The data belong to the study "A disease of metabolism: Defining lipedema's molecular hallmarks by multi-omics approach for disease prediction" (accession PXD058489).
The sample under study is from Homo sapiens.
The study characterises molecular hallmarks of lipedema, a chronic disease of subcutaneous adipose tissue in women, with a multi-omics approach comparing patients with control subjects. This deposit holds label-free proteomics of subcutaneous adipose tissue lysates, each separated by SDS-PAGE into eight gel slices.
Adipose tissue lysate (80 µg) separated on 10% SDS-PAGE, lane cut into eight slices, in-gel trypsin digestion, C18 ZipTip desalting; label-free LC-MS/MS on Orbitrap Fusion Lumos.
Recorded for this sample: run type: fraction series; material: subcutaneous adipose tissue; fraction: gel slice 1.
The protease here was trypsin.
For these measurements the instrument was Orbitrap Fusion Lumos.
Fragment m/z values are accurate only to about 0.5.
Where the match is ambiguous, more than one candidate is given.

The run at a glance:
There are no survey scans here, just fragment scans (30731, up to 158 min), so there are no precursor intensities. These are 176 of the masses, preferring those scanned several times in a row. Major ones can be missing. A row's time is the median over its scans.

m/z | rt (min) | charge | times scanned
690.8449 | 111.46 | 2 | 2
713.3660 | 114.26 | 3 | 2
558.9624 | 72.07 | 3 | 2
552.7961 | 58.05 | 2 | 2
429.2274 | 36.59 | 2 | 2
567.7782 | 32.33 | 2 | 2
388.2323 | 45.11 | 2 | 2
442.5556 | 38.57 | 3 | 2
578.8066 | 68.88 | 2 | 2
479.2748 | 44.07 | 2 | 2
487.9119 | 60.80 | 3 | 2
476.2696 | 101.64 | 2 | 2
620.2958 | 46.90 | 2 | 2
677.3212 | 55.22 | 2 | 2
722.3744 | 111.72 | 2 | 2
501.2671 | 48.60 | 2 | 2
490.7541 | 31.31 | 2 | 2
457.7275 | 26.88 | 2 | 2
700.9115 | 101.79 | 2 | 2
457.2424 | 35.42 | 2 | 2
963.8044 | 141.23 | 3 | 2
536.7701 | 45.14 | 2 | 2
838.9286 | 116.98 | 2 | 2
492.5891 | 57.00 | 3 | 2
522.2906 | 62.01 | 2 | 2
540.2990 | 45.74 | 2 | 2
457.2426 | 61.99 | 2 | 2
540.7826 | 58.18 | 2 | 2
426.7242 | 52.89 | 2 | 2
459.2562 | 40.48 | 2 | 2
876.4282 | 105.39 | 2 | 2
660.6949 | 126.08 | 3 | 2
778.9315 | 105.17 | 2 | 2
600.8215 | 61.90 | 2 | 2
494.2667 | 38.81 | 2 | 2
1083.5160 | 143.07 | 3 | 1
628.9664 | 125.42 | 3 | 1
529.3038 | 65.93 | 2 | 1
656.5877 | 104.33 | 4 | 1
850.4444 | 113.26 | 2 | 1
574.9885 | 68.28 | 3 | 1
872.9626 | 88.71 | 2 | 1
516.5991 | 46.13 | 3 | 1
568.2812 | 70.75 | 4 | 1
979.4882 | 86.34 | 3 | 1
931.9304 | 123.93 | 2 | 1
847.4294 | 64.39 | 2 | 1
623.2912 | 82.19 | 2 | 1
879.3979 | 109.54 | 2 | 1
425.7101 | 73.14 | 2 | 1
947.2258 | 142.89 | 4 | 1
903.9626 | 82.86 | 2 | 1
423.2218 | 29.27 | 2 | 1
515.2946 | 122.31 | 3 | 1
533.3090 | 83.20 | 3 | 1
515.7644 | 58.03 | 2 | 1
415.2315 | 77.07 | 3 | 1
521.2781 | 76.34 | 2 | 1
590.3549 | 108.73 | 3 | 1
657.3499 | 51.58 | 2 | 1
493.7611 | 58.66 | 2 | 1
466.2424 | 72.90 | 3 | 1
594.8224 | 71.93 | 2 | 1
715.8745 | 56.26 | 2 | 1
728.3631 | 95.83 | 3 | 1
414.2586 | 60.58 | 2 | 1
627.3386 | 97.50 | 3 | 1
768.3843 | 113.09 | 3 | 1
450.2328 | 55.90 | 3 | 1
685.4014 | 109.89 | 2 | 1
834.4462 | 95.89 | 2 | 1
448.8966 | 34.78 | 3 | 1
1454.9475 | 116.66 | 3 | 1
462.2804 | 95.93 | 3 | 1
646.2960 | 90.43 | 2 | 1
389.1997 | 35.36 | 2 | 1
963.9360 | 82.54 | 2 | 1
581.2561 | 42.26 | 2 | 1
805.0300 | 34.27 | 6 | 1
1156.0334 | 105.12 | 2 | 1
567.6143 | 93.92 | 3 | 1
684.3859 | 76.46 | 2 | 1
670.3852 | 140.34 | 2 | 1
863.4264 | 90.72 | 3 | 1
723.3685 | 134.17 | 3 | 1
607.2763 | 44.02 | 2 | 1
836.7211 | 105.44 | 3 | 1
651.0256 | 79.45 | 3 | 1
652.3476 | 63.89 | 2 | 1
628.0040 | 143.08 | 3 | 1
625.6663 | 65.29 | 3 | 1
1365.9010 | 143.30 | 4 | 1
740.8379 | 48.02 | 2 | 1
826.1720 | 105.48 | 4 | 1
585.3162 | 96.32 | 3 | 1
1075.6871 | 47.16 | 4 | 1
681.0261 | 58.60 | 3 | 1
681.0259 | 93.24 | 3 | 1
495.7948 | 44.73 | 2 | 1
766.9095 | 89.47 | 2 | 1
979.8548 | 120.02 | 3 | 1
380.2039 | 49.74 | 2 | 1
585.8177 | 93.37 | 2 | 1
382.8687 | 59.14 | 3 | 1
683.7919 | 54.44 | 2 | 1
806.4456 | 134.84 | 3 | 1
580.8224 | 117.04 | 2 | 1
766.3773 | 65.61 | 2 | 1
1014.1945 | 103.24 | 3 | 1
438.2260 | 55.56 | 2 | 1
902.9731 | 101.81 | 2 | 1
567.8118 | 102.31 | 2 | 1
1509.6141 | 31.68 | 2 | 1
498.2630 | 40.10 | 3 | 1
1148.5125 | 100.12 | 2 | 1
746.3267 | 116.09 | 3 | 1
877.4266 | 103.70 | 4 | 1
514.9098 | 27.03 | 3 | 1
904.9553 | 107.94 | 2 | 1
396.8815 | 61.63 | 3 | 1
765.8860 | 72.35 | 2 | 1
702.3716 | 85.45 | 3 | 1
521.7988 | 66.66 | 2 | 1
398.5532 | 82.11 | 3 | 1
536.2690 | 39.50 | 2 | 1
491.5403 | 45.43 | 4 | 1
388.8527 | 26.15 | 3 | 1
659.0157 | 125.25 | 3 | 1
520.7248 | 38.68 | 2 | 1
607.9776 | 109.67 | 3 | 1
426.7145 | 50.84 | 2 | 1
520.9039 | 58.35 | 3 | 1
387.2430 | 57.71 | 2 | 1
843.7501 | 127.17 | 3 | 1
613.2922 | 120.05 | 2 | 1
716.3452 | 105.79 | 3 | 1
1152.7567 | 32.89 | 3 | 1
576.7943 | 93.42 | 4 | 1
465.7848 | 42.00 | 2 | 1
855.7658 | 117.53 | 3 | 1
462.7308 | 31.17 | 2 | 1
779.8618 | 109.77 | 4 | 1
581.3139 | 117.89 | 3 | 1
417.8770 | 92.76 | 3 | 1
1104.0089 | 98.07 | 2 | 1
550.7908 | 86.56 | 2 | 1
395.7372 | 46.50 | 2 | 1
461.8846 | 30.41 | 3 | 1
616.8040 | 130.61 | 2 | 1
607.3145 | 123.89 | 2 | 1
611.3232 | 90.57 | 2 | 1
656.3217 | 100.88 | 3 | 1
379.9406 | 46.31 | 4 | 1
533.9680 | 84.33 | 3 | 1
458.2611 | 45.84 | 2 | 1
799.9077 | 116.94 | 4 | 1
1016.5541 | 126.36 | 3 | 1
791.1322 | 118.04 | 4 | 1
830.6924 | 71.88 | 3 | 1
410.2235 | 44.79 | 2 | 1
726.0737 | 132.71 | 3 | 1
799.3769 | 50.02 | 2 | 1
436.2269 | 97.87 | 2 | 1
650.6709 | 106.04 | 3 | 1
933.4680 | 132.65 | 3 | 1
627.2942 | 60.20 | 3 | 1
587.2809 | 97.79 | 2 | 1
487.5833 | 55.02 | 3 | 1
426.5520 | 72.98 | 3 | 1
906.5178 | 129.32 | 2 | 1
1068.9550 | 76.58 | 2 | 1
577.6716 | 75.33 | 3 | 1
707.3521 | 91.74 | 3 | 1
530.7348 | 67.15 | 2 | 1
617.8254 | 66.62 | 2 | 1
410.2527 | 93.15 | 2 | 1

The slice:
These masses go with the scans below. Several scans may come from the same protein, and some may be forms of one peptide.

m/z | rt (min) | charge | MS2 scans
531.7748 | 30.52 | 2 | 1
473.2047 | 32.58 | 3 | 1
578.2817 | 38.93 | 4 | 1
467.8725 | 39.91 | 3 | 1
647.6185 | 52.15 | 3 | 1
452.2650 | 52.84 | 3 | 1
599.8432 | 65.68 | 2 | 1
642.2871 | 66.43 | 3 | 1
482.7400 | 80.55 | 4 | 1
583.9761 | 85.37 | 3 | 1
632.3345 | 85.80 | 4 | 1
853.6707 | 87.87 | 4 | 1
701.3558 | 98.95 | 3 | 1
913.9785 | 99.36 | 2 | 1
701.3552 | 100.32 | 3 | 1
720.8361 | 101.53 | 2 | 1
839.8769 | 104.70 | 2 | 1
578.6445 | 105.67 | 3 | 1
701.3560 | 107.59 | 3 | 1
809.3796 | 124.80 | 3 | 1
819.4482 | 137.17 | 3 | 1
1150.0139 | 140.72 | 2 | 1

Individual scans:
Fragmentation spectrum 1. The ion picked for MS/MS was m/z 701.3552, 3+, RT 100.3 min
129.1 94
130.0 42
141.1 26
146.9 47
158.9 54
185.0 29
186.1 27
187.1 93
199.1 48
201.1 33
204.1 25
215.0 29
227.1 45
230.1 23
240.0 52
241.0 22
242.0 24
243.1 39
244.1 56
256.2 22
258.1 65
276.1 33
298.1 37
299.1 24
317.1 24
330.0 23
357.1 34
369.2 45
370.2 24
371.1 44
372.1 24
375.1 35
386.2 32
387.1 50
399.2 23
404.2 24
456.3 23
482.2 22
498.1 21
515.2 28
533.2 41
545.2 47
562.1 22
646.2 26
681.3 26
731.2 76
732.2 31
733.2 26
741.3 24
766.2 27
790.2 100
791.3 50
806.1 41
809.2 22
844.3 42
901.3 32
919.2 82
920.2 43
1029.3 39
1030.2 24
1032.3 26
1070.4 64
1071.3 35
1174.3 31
Top candidate: IKLEQQ[Deamidated]VDDLEGSLEQEK (uncertain, 45%) or IKLEQ[Deamidated]QVDDLEGSLEQEK (uncertain, 40%)
Labelled peaks (best match):
y1+	146.9
b2+	242.0
y2+	276.1
b6++	371.1
y3+	404.2
y4-H2O+	515.2
y4+	533.2
y5+	646.2
y12++	681.3
y6+	733.2
b6+	741.3
y7+	790.2
y7+ isotope	791.3
y8+	919.2
y8+ isotope	920.2
y9+	1032.3
b9+	1070.4
b9+ isotope	1071.3

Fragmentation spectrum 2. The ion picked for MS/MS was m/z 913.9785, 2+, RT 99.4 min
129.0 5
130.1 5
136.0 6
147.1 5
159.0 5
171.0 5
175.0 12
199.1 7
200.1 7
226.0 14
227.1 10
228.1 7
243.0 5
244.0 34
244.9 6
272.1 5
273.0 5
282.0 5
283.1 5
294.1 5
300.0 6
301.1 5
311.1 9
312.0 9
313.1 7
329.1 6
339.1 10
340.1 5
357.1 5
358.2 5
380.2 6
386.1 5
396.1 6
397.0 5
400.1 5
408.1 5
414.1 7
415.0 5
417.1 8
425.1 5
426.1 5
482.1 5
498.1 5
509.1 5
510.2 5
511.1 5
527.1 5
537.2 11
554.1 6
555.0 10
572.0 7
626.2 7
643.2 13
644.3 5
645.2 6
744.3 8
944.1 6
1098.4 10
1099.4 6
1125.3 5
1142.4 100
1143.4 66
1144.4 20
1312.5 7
Top candidate: ENLGTGIPTTVTPEIER (secure, 99%)
Labelled peaks:
y1+	175.0
b2-H2O+	226.0
b2+	244.0
a3+	329.1
b3-H2O+	339.1
b3+	357.1
a4+	386.1
b4-H2O+	396.1
y3-NH3+	400.1
b4+	414.1
y3+	417.1
b5-NH3+	498.1
b6-H2O+	554.1
b6-NH3+	555.0
y5-NH3+	626.2
y5+	643.2
y5+ isotope	644.3
y6+	744.3
y10+	1142.4
y10+ isotope	1143.4
y12+	1312.5

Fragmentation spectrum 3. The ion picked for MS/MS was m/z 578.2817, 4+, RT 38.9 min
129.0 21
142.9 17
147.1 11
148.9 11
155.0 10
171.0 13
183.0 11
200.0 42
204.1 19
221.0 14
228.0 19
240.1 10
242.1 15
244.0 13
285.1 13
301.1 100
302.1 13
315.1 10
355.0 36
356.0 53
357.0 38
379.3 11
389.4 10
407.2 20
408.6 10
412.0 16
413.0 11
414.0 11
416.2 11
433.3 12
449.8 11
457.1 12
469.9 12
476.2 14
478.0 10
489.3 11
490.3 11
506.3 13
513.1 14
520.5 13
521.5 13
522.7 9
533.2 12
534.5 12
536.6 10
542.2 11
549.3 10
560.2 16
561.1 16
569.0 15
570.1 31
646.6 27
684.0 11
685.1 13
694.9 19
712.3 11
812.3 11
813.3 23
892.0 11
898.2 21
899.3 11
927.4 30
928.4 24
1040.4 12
Top candidate: not identified

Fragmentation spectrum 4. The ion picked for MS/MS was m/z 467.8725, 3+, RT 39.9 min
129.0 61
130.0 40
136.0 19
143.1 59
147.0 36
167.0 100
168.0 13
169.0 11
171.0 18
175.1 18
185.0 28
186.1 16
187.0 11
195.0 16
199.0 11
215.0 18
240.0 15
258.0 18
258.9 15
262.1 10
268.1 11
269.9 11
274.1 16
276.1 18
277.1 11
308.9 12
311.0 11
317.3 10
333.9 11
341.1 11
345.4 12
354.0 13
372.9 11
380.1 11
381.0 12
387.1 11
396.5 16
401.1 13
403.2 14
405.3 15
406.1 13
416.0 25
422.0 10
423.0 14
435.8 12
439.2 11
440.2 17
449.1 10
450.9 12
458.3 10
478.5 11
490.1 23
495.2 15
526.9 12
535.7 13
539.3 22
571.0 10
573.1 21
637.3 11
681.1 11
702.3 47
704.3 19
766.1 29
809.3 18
Top candidate: EMANM[Oxidation]KEEFEK (probable, 90%) or EM[Oxidation]ANMKEEFEK (outside chance, 5%)
Labelled peaks (best match):
y1-H2O+	129.0
y1+	147.0
y2+	276.1
y5++	341.1
y6++	405.3
y3+	423.0
b8++	490.1
y8++	535.7
y5+	681.1
y6+	809.3

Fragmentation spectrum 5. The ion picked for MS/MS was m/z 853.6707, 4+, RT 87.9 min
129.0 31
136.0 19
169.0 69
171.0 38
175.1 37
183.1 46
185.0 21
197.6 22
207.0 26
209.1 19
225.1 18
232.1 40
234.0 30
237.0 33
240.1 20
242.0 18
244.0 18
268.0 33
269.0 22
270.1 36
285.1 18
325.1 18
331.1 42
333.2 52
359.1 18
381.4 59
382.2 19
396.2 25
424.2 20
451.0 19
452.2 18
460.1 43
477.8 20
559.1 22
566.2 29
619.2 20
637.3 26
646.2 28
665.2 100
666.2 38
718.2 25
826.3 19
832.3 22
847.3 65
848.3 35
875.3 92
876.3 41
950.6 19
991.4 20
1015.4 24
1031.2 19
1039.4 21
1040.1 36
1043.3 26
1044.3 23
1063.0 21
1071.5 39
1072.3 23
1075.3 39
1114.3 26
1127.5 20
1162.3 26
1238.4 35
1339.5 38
Top candidate: ERGPPQPLPAVQPSGPINM[Oxidation]EETRPEGSYFSK (probable, 90%)
Labelled peaks:
y1-H2O+	129.0
imm Y	136.0
y2+	234.0
b2-H2O+	268.0
b3-H2O+	325.1
b6++	333.2
b7++ or y3+	381.4
a6+	637.3
b6+	665.2
b6+ isotope	666.2
b8+	875.3
b8+ isotope	876.3
a10+	1015.4
b10+	1043.3
y19++	1071.5

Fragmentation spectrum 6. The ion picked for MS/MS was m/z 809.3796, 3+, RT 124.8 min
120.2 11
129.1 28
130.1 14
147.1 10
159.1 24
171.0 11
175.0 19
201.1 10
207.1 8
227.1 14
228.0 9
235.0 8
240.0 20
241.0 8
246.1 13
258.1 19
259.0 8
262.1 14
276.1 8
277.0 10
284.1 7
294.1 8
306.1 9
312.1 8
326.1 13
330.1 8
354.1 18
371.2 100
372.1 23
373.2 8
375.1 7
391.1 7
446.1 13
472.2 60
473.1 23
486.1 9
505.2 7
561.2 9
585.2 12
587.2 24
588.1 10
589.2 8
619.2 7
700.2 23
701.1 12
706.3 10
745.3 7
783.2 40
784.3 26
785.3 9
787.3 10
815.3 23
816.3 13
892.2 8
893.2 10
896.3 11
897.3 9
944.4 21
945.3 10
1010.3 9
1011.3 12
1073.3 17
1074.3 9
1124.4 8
Top candidate: KASAFNSWFENAEEDLTDPVR (secure, 99%)
Labelled peaks:
imm W	159.1
y1+	175.0
y5++	294.1
a4+	330.1
y3-NH3+ or b7++	354.1
y3+	371.2
y3+ isotope	372.1
y4+	486.1
b5+	505.2
b10++	585.2
y5+	587.2
y5+ isotope	588.1
b6+	619.2
y6+	700.2
y6+ isotope	701.1
b7+	706.3
y7+	815.3
y7+ isotope	816.3
b8+	892.2
y8+	944.4
y8+ isotope	945.3
y9+	1073.3
y9+ isotope	1074.3

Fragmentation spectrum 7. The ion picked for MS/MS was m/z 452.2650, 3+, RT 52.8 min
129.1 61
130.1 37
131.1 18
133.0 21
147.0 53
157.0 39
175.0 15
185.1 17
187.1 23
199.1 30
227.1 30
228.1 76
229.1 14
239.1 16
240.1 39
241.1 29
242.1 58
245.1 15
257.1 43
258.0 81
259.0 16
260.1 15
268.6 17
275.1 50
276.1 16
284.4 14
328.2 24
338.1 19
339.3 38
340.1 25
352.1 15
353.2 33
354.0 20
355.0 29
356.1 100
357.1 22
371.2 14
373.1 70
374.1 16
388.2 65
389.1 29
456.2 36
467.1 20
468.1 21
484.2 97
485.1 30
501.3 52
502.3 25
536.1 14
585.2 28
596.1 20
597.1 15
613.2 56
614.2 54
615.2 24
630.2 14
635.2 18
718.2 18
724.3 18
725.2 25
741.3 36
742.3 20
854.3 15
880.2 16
Top candidate: RAQQEQLLLQK (secure, 99%)
Labelled peaks:
a1+ or y1-H2O+	129.1
y1+	147.0
b2+	228.1
y2-H2O+	257.1
y2+	275.1
a3+	328.2
b3-H2O+	338.1
b3+	356.1
b3+ isotope	357.1
b6++ or y3-NH3+	371.2
y3+	388.2
b4+ or b8++	484.2
y4+	501.3
b5+	613.2
b6+	741.3
b6+ isotope	742.3
b7+	854.3

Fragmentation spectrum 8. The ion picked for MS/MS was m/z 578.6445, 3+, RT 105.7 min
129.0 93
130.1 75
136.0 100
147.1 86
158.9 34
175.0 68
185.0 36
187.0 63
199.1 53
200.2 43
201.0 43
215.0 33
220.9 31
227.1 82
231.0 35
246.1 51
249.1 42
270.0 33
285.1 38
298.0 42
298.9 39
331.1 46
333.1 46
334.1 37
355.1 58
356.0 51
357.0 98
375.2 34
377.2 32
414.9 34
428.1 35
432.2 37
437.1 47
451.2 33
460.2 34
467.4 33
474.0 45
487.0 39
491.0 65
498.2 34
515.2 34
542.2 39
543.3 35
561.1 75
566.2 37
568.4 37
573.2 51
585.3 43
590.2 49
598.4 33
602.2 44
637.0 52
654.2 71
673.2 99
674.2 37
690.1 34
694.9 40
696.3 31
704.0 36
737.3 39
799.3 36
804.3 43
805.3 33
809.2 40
Top candidate: LIKDVTEMMAQVEVK (secure, 99%)
Labelled peaks:
y1+	147.1
a2+	199.1
b2+	227.1
y2+	246.1
b3+	355.1
y3+	375.2
y4+	474.0
y5+	602.2
y6+	673.2
y6+ isotope	674.2
b7+	799.3
y7+	804.3

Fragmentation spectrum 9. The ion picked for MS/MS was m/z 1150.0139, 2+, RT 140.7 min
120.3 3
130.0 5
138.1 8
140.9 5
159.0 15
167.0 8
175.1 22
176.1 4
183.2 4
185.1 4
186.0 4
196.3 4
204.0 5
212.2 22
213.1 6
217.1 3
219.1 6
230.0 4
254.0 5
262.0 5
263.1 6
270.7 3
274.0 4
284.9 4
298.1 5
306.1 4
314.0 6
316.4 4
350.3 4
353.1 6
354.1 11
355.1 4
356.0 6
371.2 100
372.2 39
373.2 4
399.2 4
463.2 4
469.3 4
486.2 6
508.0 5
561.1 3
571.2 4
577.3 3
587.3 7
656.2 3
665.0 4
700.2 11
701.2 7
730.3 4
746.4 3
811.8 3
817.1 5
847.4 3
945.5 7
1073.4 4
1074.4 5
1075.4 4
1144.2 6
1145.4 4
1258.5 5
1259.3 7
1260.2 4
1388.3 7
Relative to scan 6, this peptide measures about 127.10 Da lighter. Recurring here: scan 6's y1+, y3+, y4+, y5+, y6+ and y9+.
Top candidate: ASAFNSWFEN[Deamidated]AEEDLTDPVR (favoured, 75%) or ASAFN[Deamidated]SWFENAEEDLTDPVR (outside chance, 10%) or none of these (outside chance, 15%)
Labelled peaks (best match):
b2-H2O+	140.9
y1+	175.1
b3-H2O+	212.2
b3+	230.0
y2+	274.0
y3-H2O+	353.1
y3-NH3+	354.1
y3-NH3+ isotope	355.1
y3+	371.2
a5+	463.2
y4+	486.2
b6-NH3+	561.1
y5+	587.3
y6+	700.2
y9+	1073.4
y11+	1259.3
y11+ isotope	1260.2

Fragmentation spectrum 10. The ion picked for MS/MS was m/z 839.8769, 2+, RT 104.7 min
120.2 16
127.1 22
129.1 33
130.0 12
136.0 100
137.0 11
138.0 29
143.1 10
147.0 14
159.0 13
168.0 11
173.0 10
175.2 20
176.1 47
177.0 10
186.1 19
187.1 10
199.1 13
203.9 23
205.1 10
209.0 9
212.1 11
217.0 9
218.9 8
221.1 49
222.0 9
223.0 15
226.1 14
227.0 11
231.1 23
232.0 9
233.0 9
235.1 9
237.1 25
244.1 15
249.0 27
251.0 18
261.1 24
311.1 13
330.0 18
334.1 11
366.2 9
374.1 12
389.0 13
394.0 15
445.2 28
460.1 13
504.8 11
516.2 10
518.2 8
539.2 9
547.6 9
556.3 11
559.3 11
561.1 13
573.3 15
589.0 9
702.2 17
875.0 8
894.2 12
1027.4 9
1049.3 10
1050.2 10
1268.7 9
Top candidate: FTYAM[Oxidation]DTMEQALNK (probable, 90%) or FTYAMDTM[Oxidation]EQALNK (outside chance, 5%)
Labelled peaks (best match):
y1-H2O+	129.1
imm Y	136.0
y1+	147.0
a2+	221.1
b2+	249.0
y2+	261.1
y3+	374.1
b3-H2O+	394.0
y4+	445.2
y5+	573.3
y6+	702.2
y9+	1049.3

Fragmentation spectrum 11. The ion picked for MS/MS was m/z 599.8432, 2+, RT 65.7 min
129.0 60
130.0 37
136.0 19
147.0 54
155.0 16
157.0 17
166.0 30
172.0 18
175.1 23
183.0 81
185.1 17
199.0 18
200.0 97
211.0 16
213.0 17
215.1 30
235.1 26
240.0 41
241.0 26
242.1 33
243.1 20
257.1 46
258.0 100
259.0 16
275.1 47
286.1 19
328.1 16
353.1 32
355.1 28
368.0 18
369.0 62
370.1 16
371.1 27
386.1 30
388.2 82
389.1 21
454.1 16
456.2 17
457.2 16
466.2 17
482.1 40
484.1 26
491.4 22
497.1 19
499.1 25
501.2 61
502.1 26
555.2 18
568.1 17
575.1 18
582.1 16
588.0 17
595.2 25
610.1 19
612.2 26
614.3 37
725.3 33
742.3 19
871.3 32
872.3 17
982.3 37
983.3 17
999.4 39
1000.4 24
Against scan 7, the neutral mass is about 156.10 Da lighter. The peaks in common include that scan's y1+, y2+, y3+ and y4+. Moved by the same mass: that scan's b3+ to 200.0 (b2+ here).
Top candidate: AQQEQLLLQK (secure, 99%)
Labelled peaks:
y1-H2O+	129.0
y1+	147.0
a2+	172.0
b2-NH3+	183.0
b2+	200.0
y2-H2O+	257.1
y2+	275.1
b3+	328.1
y3-NH3+	371.1
y3+	388.2
y3+ isotope	389.1
y4-NH3+	484.1
y4+	501.2
y4+ isotope	502.1
b5-NH3+	568.1
y5+	614.3
y6+	742.3
y7+	871.3
y7+ isotope	872.3
y8+	999.4
y8+ isotope	1000.4

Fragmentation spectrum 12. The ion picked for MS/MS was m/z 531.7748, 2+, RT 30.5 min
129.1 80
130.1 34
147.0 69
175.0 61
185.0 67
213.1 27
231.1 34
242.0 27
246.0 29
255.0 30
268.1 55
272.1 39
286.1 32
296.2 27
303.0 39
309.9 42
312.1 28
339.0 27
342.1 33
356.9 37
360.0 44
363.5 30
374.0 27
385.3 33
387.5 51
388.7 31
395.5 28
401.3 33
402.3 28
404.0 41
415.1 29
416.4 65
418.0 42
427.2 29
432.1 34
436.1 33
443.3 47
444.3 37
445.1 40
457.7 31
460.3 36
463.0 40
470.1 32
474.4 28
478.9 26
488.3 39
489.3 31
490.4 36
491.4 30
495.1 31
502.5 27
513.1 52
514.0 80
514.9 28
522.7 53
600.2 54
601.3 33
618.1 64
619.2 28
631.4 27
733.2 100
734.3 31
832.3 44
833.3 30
Top candidate: ETVDSVERK (secure, 99%)
Labelled peaks:
y1+	147.0
b2+	231.1
y2+	303.0
b3-H2O+	312.1
y3-NH3+	415.1
y3+	432.1
b4+	445.1
precursor-H2O++	522.7
y5+	618.1
y5+ isotope	619.2
y6+	733.2
y6+ isotope	734.3
y7+	832.3
y7+ isotope	833.3

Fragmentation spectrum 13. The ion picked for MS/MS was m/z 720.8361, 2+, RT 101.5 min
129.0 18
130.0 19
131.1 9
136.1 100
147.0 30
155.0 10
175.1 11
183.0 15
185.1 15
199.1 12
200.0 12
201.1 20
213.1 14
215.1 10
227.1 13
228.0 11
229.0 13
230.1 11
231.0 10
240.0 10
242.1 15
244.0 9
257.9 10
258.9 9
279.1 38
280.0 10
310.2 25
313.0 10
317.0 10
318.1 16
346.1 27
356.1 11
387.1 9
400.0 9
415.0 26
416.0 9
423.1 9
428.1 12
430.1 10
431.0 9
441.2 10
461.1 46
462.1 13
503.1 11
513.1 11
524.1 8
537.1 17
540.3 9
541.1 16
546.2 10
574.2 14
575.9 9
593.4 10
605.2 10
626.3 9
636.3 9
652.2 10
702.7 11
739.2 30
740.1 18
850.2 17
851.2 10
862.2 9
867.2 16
Top candidate: [Gln->pyro-Glu]-QAYDLQSDNLYK (uncertain, 50%) or [Gln->pyro-Glu]-QAYDLQSDNIYK (uncertain, 50%)
Labelled peaks (best match):
y1-H2O+	129.0
y1-NH3+	130.0
imm Y	136.1
y1+	147.0
a2+	155.0
b2+	183.0
y2+	310.2
a3+	318.1
b3+	346.1
y3+	423.1
b4+	461.1
b4+ isotope	462.1
y4+	537.1
a5+	546.2
b5+	574.2
y5+	652.2
y6+	739.2
y6+ isotope	740.1
y7+	867.2

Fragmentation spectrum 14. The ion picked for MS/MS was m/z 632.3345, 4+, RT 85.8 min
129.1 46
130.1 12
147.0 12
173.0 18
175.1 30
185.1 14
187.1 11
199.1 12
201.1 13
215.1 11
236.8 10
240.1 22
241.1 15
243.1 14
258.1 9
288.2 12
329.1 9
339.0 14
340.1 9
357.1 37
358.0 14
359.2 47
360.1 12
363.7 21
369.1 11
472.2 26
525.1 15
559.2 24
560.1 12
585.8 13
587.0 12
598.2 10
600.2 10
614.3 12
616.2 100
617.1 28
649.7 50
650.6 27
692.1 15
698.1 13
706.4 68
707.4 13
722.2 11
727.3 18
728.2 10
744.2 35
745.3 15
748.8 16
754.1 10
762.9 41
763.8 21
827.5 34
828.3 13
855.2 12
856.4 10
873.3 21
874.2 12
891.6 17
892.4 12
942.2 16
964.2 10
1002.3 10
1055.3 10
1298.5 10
Top candidate: KLDPAQSASREN[Deamidated]LLEEQGSIALR (probable, 85%) or KLDPAQ[Deamidated]SASRENLLEEQGSIALR (outside chance, 10%)
Labelled peaks (best match):
y1+	175.1
y4++	236.8
y2+	288.2
a3+	329.1
b3-H2O+	339.0
b3+	357.1
y3+	359.2
y3+ isotope	360.1
y4+	472.2
b5+	525.1
y5+	559.2
y5+ isotope	560.1
y6-H2O+	598.2
y6+	616.2
y6+ isotope	617.1
b12++	649.7
b13++	706.4
b7-H2O+	722.2
y7-NH3+	727.3
y7-NH3+ isotope	728.2
y7+	744.2
y7+ isotope	745.3
b14++	762.9
b15++	827.5
y8+	873.3
y8+ isotope	874.2
b16++	892.4
y9+	1002.3
b12+	1298.5

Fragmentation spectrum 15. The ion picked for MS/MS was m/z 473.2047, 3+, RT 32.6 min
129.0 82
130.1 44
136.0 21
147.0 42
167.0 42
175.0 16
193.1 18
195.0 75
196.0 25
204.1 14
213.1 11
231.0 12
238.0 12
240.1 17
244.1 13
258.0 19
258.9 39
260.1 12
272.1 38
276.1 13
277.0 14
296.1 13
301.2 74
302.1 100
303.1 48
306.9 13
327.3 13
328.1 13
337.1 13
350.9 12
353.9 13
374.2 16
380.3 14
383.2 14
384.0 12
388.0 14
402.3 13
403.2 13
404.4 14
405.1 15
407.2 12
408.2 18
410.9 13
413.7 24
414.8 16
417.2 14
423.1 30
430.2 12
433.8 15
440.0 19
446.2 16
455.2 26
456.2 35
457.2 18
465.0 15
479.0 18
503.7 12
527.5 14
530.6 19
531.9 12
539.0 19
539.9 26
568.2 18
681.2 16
Against scan 4, this peptide measures about 16.00 Da heavier. Recurring here: that scan's y1+, y2+, y3+ and y5+.
Top candidate: EM[Oxidation]ANM[Oxidation]KEEFEK (secure, 99%)
Labelled peaks:
y1-H2O+	129.0
y1+	147.0
y2+	276.1
b2+	277.0
y6++ or y3-H2O+	405.1
y3+	423.1
b7++	433.8
y7++	479.0
y5+	681.2

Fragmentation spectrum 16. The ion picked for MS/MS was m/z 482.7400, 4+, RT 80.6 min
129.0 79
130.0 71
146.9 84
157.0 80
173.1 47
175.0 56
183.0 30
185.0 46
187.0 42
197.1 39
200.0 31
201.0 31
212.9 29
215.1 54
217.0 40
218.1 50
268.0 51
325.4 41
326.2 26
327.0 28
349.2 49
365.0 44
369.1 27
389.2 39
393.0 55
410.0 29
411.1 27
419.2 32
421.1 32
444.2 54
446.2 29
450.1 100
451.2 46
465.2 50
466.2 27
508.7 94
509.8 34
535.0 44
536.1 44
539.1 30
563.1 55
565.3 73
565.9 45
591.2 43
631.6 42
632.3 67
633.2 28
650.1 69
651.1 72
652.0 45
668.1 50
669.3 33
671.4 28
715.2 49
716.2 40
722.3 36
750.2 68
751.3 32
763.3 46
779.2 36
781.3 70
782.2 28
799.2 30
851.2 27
Top candidate: EGSHGLSMLGRPDIEMAK (secure, 99%)
Labelled peaks:
y1+	146.9
b2+	187.0
y2+	218.1
y3+	349.2
y9++	508.7
y10++	565.3
y5+	591.2
b7+	668.1
b8+	799.2

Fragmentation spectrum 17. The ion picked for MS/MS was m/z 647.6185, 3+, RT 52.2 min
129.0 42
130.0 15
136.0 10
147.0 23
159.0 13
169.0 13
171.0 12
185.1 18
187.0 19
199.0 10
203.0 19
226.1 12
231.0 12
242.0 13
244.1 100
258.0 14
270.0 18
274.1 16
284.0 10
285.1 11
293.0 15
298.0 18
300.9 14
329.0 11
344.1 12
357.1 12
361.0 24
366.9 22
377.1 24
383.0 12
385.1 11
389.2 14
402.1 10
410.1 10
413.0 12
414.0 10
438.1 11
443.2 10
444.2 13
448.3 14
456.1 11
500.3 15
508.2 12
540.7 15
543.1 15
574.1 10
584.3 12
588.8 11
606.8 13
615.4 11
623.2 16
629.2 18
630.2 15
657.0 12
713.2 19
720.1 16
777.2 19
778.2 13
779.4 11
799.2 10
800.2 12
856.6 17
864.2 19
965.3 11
Top candidate: EGESASNATETSGPDM[Oxidation]TIK (secure, 99%)
Labelled peaks:
y1-H2O+	129.0
y1+	147.0
b2-H2O+	169.0
b2+	187.0
y2-H2O+	242.0
b3-H2O+	298.0
y3-NH3+	344.1
y3+	361.0
b4-H2O+	385.1
b5-H2O+	456.1
y4+	508.2
b6-H2O+	543.1
y5+	623.2
y6+	720.1
y7+	777.2
y8+	864.2
y9+	965.3

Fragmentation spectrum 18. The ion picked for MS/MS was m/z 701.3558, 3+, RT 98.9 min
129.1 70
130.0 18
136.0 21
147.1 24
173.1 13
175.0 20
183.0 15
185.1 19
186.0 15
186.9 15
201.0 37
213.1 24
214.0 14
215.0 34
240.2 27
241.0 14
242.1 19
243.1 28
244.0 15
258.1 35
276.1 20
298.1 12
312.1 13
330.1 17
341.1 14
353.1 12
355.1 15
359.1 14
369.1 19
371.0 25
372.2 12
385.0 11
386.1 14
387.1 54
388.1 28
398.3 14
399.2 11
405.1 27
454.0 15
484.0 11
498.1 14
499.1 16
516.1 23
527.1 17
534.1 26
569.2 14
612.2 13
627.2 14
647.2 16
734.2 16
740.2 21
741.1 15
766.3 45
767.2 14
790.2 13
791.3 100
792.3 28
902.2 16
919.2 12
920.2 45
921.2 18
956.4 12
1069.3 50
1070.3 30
Top candidate: IKLEQQVDDLEGSLEQ[Deamidated]EK (secure, 99%)
Labelled peaks:
y1+	147.1
b2+	242.1
y2-H2O+	258.1
y2+	276.1
b3+	355.1
y3+	405.1
y4+	534.1
b5+	612.2
y5+	647.2
y6+	734.2
b6+	740.2
y7+	791.3
y7+ isotope	792.3
y8+	920.2
y8+ isotope	921.2
b9+	1069.3
b9+ isotope	1070.3

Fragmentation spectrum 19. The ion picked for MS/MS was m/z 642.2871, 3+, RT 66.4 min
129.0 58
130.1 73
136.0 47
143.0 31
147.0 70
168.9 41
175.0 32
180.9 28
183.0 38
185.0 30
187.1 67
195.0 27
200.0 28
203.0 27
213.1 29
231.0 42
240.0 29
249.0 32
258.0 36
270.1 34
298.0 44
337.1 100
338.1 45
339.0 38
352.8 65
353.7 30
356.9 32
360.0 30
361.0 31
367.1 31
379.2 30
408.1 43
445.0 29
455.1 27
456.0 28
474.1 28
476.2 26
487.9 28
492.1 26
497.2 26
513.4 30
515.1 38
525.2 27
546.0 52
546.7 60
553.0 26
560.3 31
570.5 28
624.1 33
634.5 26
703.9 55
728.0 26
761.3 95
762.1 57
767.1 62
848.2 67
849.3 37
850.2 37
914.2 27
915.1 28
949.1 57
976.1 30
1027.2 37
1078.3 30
Compared with scan 17, this peptide measures about 15.99 Da lighter. Shared peaks include that scan's b2+, y1+ and y3+. Shifted by that mass: that scan's y4+ to 492.1, y7+ to 761.3, y8+ to 848.2, y9+ to 949.1.
Top candidate: EGESASNATETSGPDMTIK (secure, 99%)
Labelled peaks:
y1-H2O+	129.0
y1+	147.0
y3++	180.9
b2+	187.1
y3+	361.0
b5-H2O+	456.0
b5+ or y4-H2O+	474.1
y4+	492.1
b8-H2O+	728.0
y7+	761.3
y7+ isotope	762.1
y8+	848.2
y8+ isotope	849.3
y9+	949.1
b10+	976.1
y10+	1078.3

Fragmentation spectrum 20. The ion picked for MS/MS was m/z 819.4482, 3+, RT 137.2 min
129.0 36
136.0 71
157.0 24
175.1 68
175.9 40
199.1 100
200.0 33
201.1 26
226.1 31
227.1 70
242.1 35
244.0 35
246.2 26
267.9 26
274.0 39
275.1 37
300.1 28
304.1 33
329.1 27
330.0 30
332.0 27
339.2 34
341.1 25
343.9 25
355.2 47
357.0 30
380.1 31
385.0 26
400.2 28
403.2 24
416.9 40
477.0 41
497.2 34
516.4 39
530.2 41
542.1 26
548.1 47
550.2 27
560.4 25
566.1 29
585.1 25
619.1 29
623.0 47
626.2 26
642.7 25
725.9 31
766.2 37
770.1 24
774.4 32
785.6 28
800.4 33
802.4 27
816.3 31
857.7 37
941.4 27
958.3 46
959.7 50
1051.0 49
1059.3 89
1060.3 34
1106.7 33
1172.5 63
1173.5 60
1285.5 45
Top candidate: LLQYSDALEHLLTTGQGVVLER via the M+1 peak (probable, 90%)
Labelled peaks:
imm Y	136.0
y1-H2O+	157.0
y1+	175.1
a2+	199.1
b2+	227.1
y2+	304.1
b3+	355.2
y3+	416.9
y4+	516.4
b11++	642.7
y7+	800.4
y9-NH3+	941.4
y9+	958.3
y19++	1051.0
y10+	1059.3
y10+ isotope	1060.3
y11+	1172.5
y12+	1285.5

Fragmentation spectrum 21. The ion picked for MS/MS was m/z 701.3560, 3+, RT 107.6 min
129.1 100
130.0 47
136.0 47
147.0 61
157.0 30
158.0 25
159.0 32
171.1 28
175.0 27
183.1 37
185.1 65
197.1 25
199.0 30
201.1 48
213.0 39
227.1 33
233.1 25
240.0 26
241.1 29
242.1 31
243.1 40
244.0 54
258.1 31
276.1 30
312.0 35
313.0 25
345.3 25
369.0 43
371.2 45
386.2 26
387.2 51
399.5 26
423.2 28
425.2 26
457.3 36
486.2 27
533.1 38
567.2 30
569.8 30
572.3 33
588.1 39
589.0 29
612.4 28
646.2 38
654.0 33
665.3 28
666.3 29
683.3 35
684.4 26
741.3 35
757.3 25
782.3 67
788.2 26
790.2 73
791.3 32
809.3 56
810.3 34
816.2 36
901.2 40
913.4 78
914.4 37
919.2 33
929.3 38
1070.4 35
Same precursor as scan 18, but 9 min later. A modification may sit on another residue here, which would move the fragments between the two sites. Shared peaks include that scan's b2+, b5+, y1+ and y2+.
Top candidate: IKLEQQ[Deamidated]VDDLEGSLEQEK (probable, 85%) or IKLEQ[Deamidated]QVDDLEGSLEQEK (outside chance, 10%)
Labelled peaks (best match):
y1-H2O+	129.1
y1+	147.0
b2+	242.1
y2+	276.1
b6++	371.2
y3-H2O+	386.2
y4+	533.1
b5+	612.4
y5+	646.2
b6+	741.3
y7+	790.2
y7+ isotope	791.3
y8+	919.2
b9+	1070.4

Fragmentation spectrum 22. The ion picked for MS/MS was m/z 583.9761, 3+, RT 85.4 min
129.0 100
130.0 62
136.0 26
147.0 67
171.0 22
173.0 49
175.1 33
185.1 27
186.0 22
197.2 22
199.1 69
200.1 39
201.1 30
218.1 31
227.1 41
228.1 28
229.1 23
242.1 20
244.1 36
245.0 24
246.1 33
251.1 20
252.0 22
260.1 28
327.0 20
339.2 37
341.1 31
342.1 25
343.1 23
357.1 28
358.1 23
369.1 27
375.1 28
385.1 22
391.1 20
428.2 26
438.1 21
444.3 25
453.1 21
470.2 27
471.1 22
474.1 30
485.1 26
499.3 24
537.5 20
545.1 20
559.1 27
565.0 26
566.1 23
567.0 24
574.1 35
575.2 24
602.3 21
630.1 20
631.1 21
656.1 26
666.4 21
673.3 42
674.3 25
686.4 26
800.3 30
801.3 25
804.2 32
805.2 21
Compared with scan 8, the neutral mass is about 15.99 Da heavier. Recurring here: scan 8's b2+, y1+, y2+, y3+, y5+, y6+ and y7+.
Top candidate: LIKDVTEM[Oxidation]MAQVEVK (favoured, 80%) or LIKDVTEMM[Oxidation]AQVEVK (outside chance, 20%)
Labelled peaks (best match):
y1-H2O+	129.0
y1+	147.0
a2+	199.1
b2+	227.1
y2+	246.1
y3-H2O+	357.1
y3+	375.1
b7-H2O++	391.1
b4+	470.2
y4+ or b8++	474.1
y5+	602.3
y6+	673.3
y7+	804.2
y7+ isotope	805.2

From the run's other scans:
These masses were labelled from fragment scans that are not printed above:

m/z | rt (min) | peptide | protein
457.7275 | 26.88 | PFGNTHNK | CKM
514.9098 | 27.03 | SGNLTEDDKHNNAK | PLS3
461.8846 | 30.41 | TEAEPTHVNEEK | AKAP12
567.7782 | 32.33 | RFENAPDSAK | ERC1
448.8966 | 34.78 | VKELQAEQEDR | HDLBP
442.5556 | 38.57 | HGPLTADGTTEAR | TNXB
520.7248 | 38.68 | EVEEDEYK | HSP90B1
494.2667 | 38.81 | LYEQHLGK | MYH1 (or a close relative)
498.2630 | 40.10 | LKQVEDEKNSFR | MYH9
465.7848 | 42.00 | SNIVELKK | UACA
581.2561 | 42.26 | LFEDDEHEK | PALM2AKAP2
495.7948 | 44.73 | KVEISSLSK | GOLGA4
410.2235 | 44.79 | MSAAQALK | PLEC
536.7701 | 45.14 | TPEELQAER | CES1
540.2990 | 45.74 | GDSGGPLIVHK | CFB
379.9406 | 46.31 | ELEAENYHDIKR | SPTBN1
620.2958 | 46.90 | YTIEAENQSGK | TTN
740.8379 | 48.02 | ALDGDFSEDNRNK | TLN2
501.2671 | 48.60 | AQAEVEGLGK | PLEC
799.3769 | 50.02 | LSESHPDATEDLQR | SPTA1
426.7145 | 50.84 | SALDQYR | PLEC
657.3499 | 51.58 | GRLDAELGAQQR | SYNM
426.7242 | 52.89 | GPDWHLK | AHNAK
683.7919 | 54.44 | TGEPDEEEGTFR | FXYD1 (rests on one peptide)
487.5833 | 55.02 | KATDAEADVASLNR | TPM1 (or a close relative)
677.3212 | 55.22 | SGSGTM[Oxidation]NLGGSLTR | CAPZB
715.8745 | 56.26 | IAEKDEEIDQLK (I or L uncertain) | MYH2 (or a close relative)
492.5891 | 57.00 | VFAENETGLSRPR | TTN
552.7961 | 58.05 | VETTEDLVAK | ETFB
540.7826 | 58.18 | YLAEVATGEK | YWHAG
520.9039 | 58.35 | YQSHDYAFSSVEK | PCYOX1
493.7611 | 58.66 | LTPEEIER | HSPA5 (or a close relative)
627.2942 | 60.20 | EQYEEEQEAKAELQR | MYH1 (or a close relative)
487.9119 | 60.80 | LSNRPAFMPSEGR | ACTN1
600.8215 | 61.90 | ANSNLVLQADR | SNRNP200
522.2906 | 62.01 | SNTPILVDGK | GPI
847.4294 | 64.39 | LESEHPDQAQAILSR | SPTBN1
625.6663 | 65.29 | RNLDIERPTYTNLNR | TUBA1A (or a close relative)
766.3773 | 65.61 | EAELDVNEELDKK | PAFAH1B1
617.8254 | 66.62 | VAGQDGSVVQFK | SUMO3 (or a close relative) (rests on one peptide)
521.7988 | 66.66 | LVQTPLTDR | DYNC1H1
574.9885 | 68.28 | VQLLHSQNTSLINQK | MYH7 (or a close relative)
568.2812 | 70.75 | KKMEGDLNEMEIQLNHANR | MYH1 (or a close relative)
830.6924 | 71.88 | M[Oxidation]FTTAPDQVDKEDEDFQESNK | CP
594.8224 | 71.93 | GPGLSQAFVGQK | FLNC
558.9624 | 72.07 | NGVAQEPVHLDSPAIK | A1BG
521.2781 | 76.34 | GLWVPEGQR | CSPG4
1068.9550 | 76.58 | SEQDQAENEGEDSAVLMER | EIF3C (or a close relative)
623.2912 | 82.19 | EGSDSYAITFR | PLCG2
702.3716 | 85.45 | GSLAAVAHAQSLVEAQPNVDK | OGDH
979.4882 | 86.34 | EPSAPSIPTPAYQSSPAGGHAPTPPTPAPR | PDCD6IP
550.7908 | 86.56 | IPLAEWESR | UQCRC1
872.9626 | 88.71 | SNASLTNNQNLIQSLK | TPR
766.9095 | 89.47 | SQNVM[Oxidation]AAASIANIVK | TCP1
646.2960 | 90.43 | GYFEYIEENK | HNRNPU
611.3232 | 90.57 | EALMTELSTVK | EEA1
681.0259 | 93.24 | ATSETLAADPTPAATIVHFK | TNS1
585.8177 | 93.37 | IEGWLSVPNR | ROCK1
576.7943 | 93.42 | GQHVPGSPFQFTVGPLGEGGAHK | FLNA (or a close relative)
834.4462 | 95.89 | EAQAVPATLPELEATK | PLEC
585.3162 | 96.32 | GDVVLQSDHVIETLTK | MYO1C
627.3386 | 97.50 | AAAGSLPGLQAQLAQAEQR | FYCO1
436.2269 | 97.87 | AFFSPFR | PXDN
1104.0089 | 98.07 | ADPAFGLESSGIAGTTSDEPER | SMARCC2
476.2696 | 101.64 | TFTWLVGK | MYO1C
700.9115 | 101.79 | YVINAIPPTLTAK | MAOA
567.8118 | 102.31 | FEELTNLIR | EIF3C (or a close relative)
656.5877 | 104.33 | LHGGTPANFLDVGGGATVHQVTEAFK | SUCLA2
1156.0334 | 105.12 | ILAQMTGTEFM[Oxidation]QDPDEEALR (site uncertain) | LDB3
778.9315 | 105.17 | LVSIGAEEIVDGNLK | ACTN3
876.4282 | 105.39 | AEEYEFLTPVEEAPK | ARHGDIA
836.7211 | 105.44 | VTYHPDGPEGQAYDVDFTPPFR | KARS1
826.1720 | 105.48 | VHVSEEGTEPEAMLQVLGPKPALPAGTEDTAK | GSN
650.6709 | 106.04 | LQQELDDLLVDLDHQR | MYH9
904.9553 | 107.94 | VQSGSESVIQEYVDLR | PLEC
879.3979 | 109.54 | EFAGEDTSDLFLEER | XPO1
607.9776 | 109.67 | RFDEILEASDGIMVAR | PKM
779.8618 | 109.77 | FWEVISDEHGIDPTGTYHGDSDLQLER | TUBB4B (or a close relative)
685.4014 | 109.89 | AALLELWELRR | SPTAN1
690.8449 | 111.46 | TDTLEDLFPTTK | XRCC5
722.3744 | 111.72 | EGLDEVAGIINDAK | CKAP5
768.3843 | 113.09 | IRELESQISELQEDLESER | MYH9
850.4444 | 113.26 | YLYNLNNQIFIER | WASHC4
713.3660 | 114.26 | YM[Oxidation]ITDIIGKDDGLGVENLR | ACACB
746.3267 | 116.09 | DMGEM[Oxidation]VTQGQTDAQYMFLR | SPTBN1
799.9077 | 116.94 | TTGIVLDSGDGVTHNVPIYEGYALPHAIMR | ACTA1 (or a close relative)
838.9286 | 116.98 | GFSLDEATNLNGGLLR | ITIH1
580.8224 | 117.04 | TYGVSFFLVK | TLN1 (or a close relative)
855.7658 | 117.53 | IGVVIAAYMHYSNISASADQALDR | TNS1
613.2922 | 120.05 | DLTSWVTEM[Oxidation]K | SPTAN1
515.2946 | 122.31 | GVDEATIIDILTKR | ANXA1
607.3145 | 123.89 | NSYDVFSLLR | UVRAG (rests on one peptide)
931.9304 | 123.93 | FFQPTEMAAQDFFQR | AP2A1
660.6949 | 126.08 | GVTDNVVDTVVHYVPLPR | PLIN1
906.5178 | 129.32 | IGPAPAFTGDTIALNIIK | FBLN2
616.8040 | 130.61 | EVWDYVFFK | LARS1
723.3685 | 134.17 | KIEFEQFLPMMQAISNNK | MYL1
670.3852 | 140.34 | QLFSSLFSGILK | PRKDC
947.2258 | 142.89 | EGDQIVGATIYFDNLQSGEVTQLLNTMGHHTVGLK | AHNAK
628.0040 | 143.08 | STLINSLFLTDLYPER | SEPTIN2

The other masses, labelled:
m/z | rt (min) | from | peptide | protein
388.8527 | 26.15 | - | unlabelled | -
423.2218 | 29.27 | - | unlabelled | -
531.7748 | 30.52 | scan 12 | ETVDSVERK | LAMB1
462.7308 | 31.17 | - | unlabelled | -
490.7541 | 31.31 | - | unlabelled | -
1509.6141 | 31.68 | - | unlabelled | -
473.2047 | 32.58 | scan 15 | EM[Oxidation]ANM[Oxidation]KEEFEK | MYH1 (or a close relative)
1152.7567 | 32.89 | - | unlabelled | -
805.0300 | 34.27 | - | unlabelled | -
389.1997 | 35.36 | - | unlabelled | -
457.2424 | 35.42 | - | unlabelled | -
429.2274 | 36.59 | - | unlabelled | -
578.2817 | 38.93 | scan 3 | unlabelled | -
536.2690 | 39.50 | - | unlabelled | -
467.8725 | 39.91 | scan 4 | EMANM[Oxidation]KEEFEK (site uncertain) | MYH1 (or a close relative)
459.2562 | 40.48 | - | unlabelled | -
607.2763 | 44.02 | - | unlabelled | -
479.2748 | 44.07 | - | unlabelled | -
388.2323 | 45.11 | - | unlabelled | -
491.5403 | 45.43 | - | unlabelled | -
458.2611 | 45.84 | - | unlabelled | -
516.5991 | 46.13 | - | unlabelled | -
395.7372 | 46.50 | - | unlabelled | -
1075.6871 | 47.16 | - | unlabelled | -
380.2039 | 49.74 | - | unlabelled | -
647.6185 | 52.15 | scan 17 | EGESASNATETSGPDM[Oxidation]TIK | PALM2AKAP2
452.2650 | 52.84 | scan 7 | RAQQEQLLLQK | PALM2AKAP2
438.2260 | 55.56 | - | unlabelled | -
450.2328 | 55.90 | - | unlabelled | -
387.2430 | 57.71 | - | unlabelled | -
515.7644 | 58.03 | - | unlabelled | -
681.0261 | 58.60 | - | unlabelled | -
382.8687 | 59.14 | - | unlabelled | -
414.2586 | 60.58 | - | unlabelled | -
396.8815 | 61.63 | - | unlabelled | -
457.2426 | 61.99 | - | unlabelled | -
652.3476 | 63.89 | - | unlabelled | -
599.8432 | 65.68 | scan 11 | AQQEQLLLQK | PALM2AKAP2
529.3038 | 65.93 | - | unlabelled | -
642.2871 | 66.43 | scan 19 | EGESASNATETSGPDMTIK | PALM2AKAP2
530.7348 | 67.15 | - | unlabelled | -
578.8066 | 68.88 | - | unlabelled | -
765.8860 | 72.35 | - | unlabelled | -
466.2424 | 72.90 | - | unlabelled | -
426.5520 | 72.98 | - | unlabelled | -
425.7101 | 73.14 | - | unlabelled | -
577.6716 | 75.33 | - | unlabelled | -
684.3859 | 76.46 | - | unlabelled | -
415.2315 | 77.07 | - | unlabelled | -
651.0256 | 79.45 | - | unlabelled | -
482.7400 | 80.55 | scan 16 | EGSHGLSMLGRPDIEMAK | NEB
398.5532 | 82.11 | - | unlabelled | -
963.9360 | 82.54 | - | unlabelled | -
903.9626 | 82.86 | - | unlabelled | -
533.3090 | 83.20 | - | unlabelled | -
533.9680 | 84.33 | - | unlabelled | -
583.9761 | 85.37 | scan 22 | LIKDVTEM[Oxidation]MAQVEVK (site uncertain) | LAMB1
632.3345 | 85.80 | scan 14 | KLDPAQSASREN[Deamidated]LLEEQGSIALR (site uncertain) | SPTAN1
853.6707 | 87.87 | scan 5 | ERGPPQPLPAVQPSGPINM[Oxidation]EETRPEGSYFSK | PALM2AKAP2
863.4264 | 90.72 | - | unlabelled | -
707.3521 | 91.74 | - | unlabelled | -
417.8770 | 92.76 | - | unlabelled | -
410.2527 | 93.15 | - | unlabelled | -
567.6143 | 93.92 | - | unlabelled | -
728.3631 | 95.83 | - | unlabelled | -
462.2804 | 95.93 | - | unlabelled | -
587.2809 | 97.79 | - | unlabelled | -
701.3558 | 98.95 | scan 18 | IKLEQQVDDLEGSLEQ[Deamidated]EK | MYH1 (or a close relative)
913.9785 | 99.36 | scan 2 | ENLGTGIPTTVTPEIER | NEB
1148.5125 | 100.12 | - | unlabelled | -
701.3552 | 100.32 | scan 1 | IKLEQQ[Deamidated]VDDLEGSLEQEK (site uncertain) | MYH1 (or a close relative)
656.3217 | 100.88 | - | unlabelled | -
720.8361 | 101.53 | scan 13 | [Gln->pyro-Glu]-QAYDLQSDNLYK (I or L uncertain) | NEB
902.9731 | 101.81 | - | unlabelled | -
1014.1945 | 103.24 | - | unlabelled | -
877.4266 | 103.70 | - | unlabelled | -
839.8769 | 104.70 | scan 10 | FTYAM[Oxidation]DTMEQALNK (site uncertain) | NEB
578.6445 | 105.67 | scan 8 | LIKDVTEMMAQVEVK | LAMB1
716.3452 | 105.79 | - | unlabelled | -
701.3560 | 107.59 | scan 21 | IKLEQQ[Deamidated]VDDLEGSLEQEK (site uncertain) | MYH1 (or a close relative)
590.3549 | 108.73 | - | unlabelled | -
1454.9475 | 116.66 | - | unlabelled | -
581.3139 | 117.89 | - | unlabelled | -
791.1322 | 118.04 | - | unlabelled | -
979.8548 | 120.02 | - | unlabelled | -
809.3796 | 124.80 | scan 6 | KASAFNSWFENAEEDLTDPVR | SPTAN1
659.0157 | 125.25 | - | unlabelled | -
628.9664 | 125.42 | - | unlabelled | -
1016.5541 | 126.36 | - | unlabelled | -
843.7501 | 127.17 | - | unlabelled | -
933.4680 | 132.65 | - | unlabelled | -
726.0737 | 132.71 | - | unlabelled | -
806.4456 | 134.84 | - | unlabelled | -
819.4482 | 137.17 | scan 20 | LLQYSDALEHLLTTGQGVVLER via the M+1 peak | -
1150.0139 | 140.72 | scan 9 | ASAFNSWFEN[Deamidated]AEEDLTDPVR (site uncertain) | SPTAN1
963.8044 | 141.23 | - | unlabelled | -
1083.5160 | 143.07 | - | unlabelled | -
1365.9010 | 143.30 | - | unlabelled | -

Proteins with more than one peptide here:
- Scans 1, 4, 15, 18 and 21: 2 peptides of Myosin-1 (MYH1, P12882). These scans cover residues 852-862 and 1029-1046 of its 1939 residues. Each could also come from a close relative.
- Scans 2, 10, 13 and 16: 4 peptides of Nebulin (NEB, P20929). These scans cover residues 1725-1738, 2645-2656, 7468-7485 and 7919-7935 of its 8525 residues.
- Scans 5, 7, 11, 17 and 19: 4 peptides of PALM2-AKAP2 fusion protein (PALM2AKAP2, Q9Y2D5). These scans cover residues 176-194, 503-513 and 884-914 of its 1103 residues.
- Scans 6, 9 and 14: 3 peptides of Spectrin alpha chain, non-erythrocytic 1 (SPTAN1, Q13813). These scans cover residues 1023-1045 and 2099-2119 of its 2472 residues.
- Scans 8, 12 and 22: 2 peptides of Laminin subunit beta-1 (LAMB1, P07942). These scans cover residues 1218-1226 and 1256-1270 of its 1786 residues.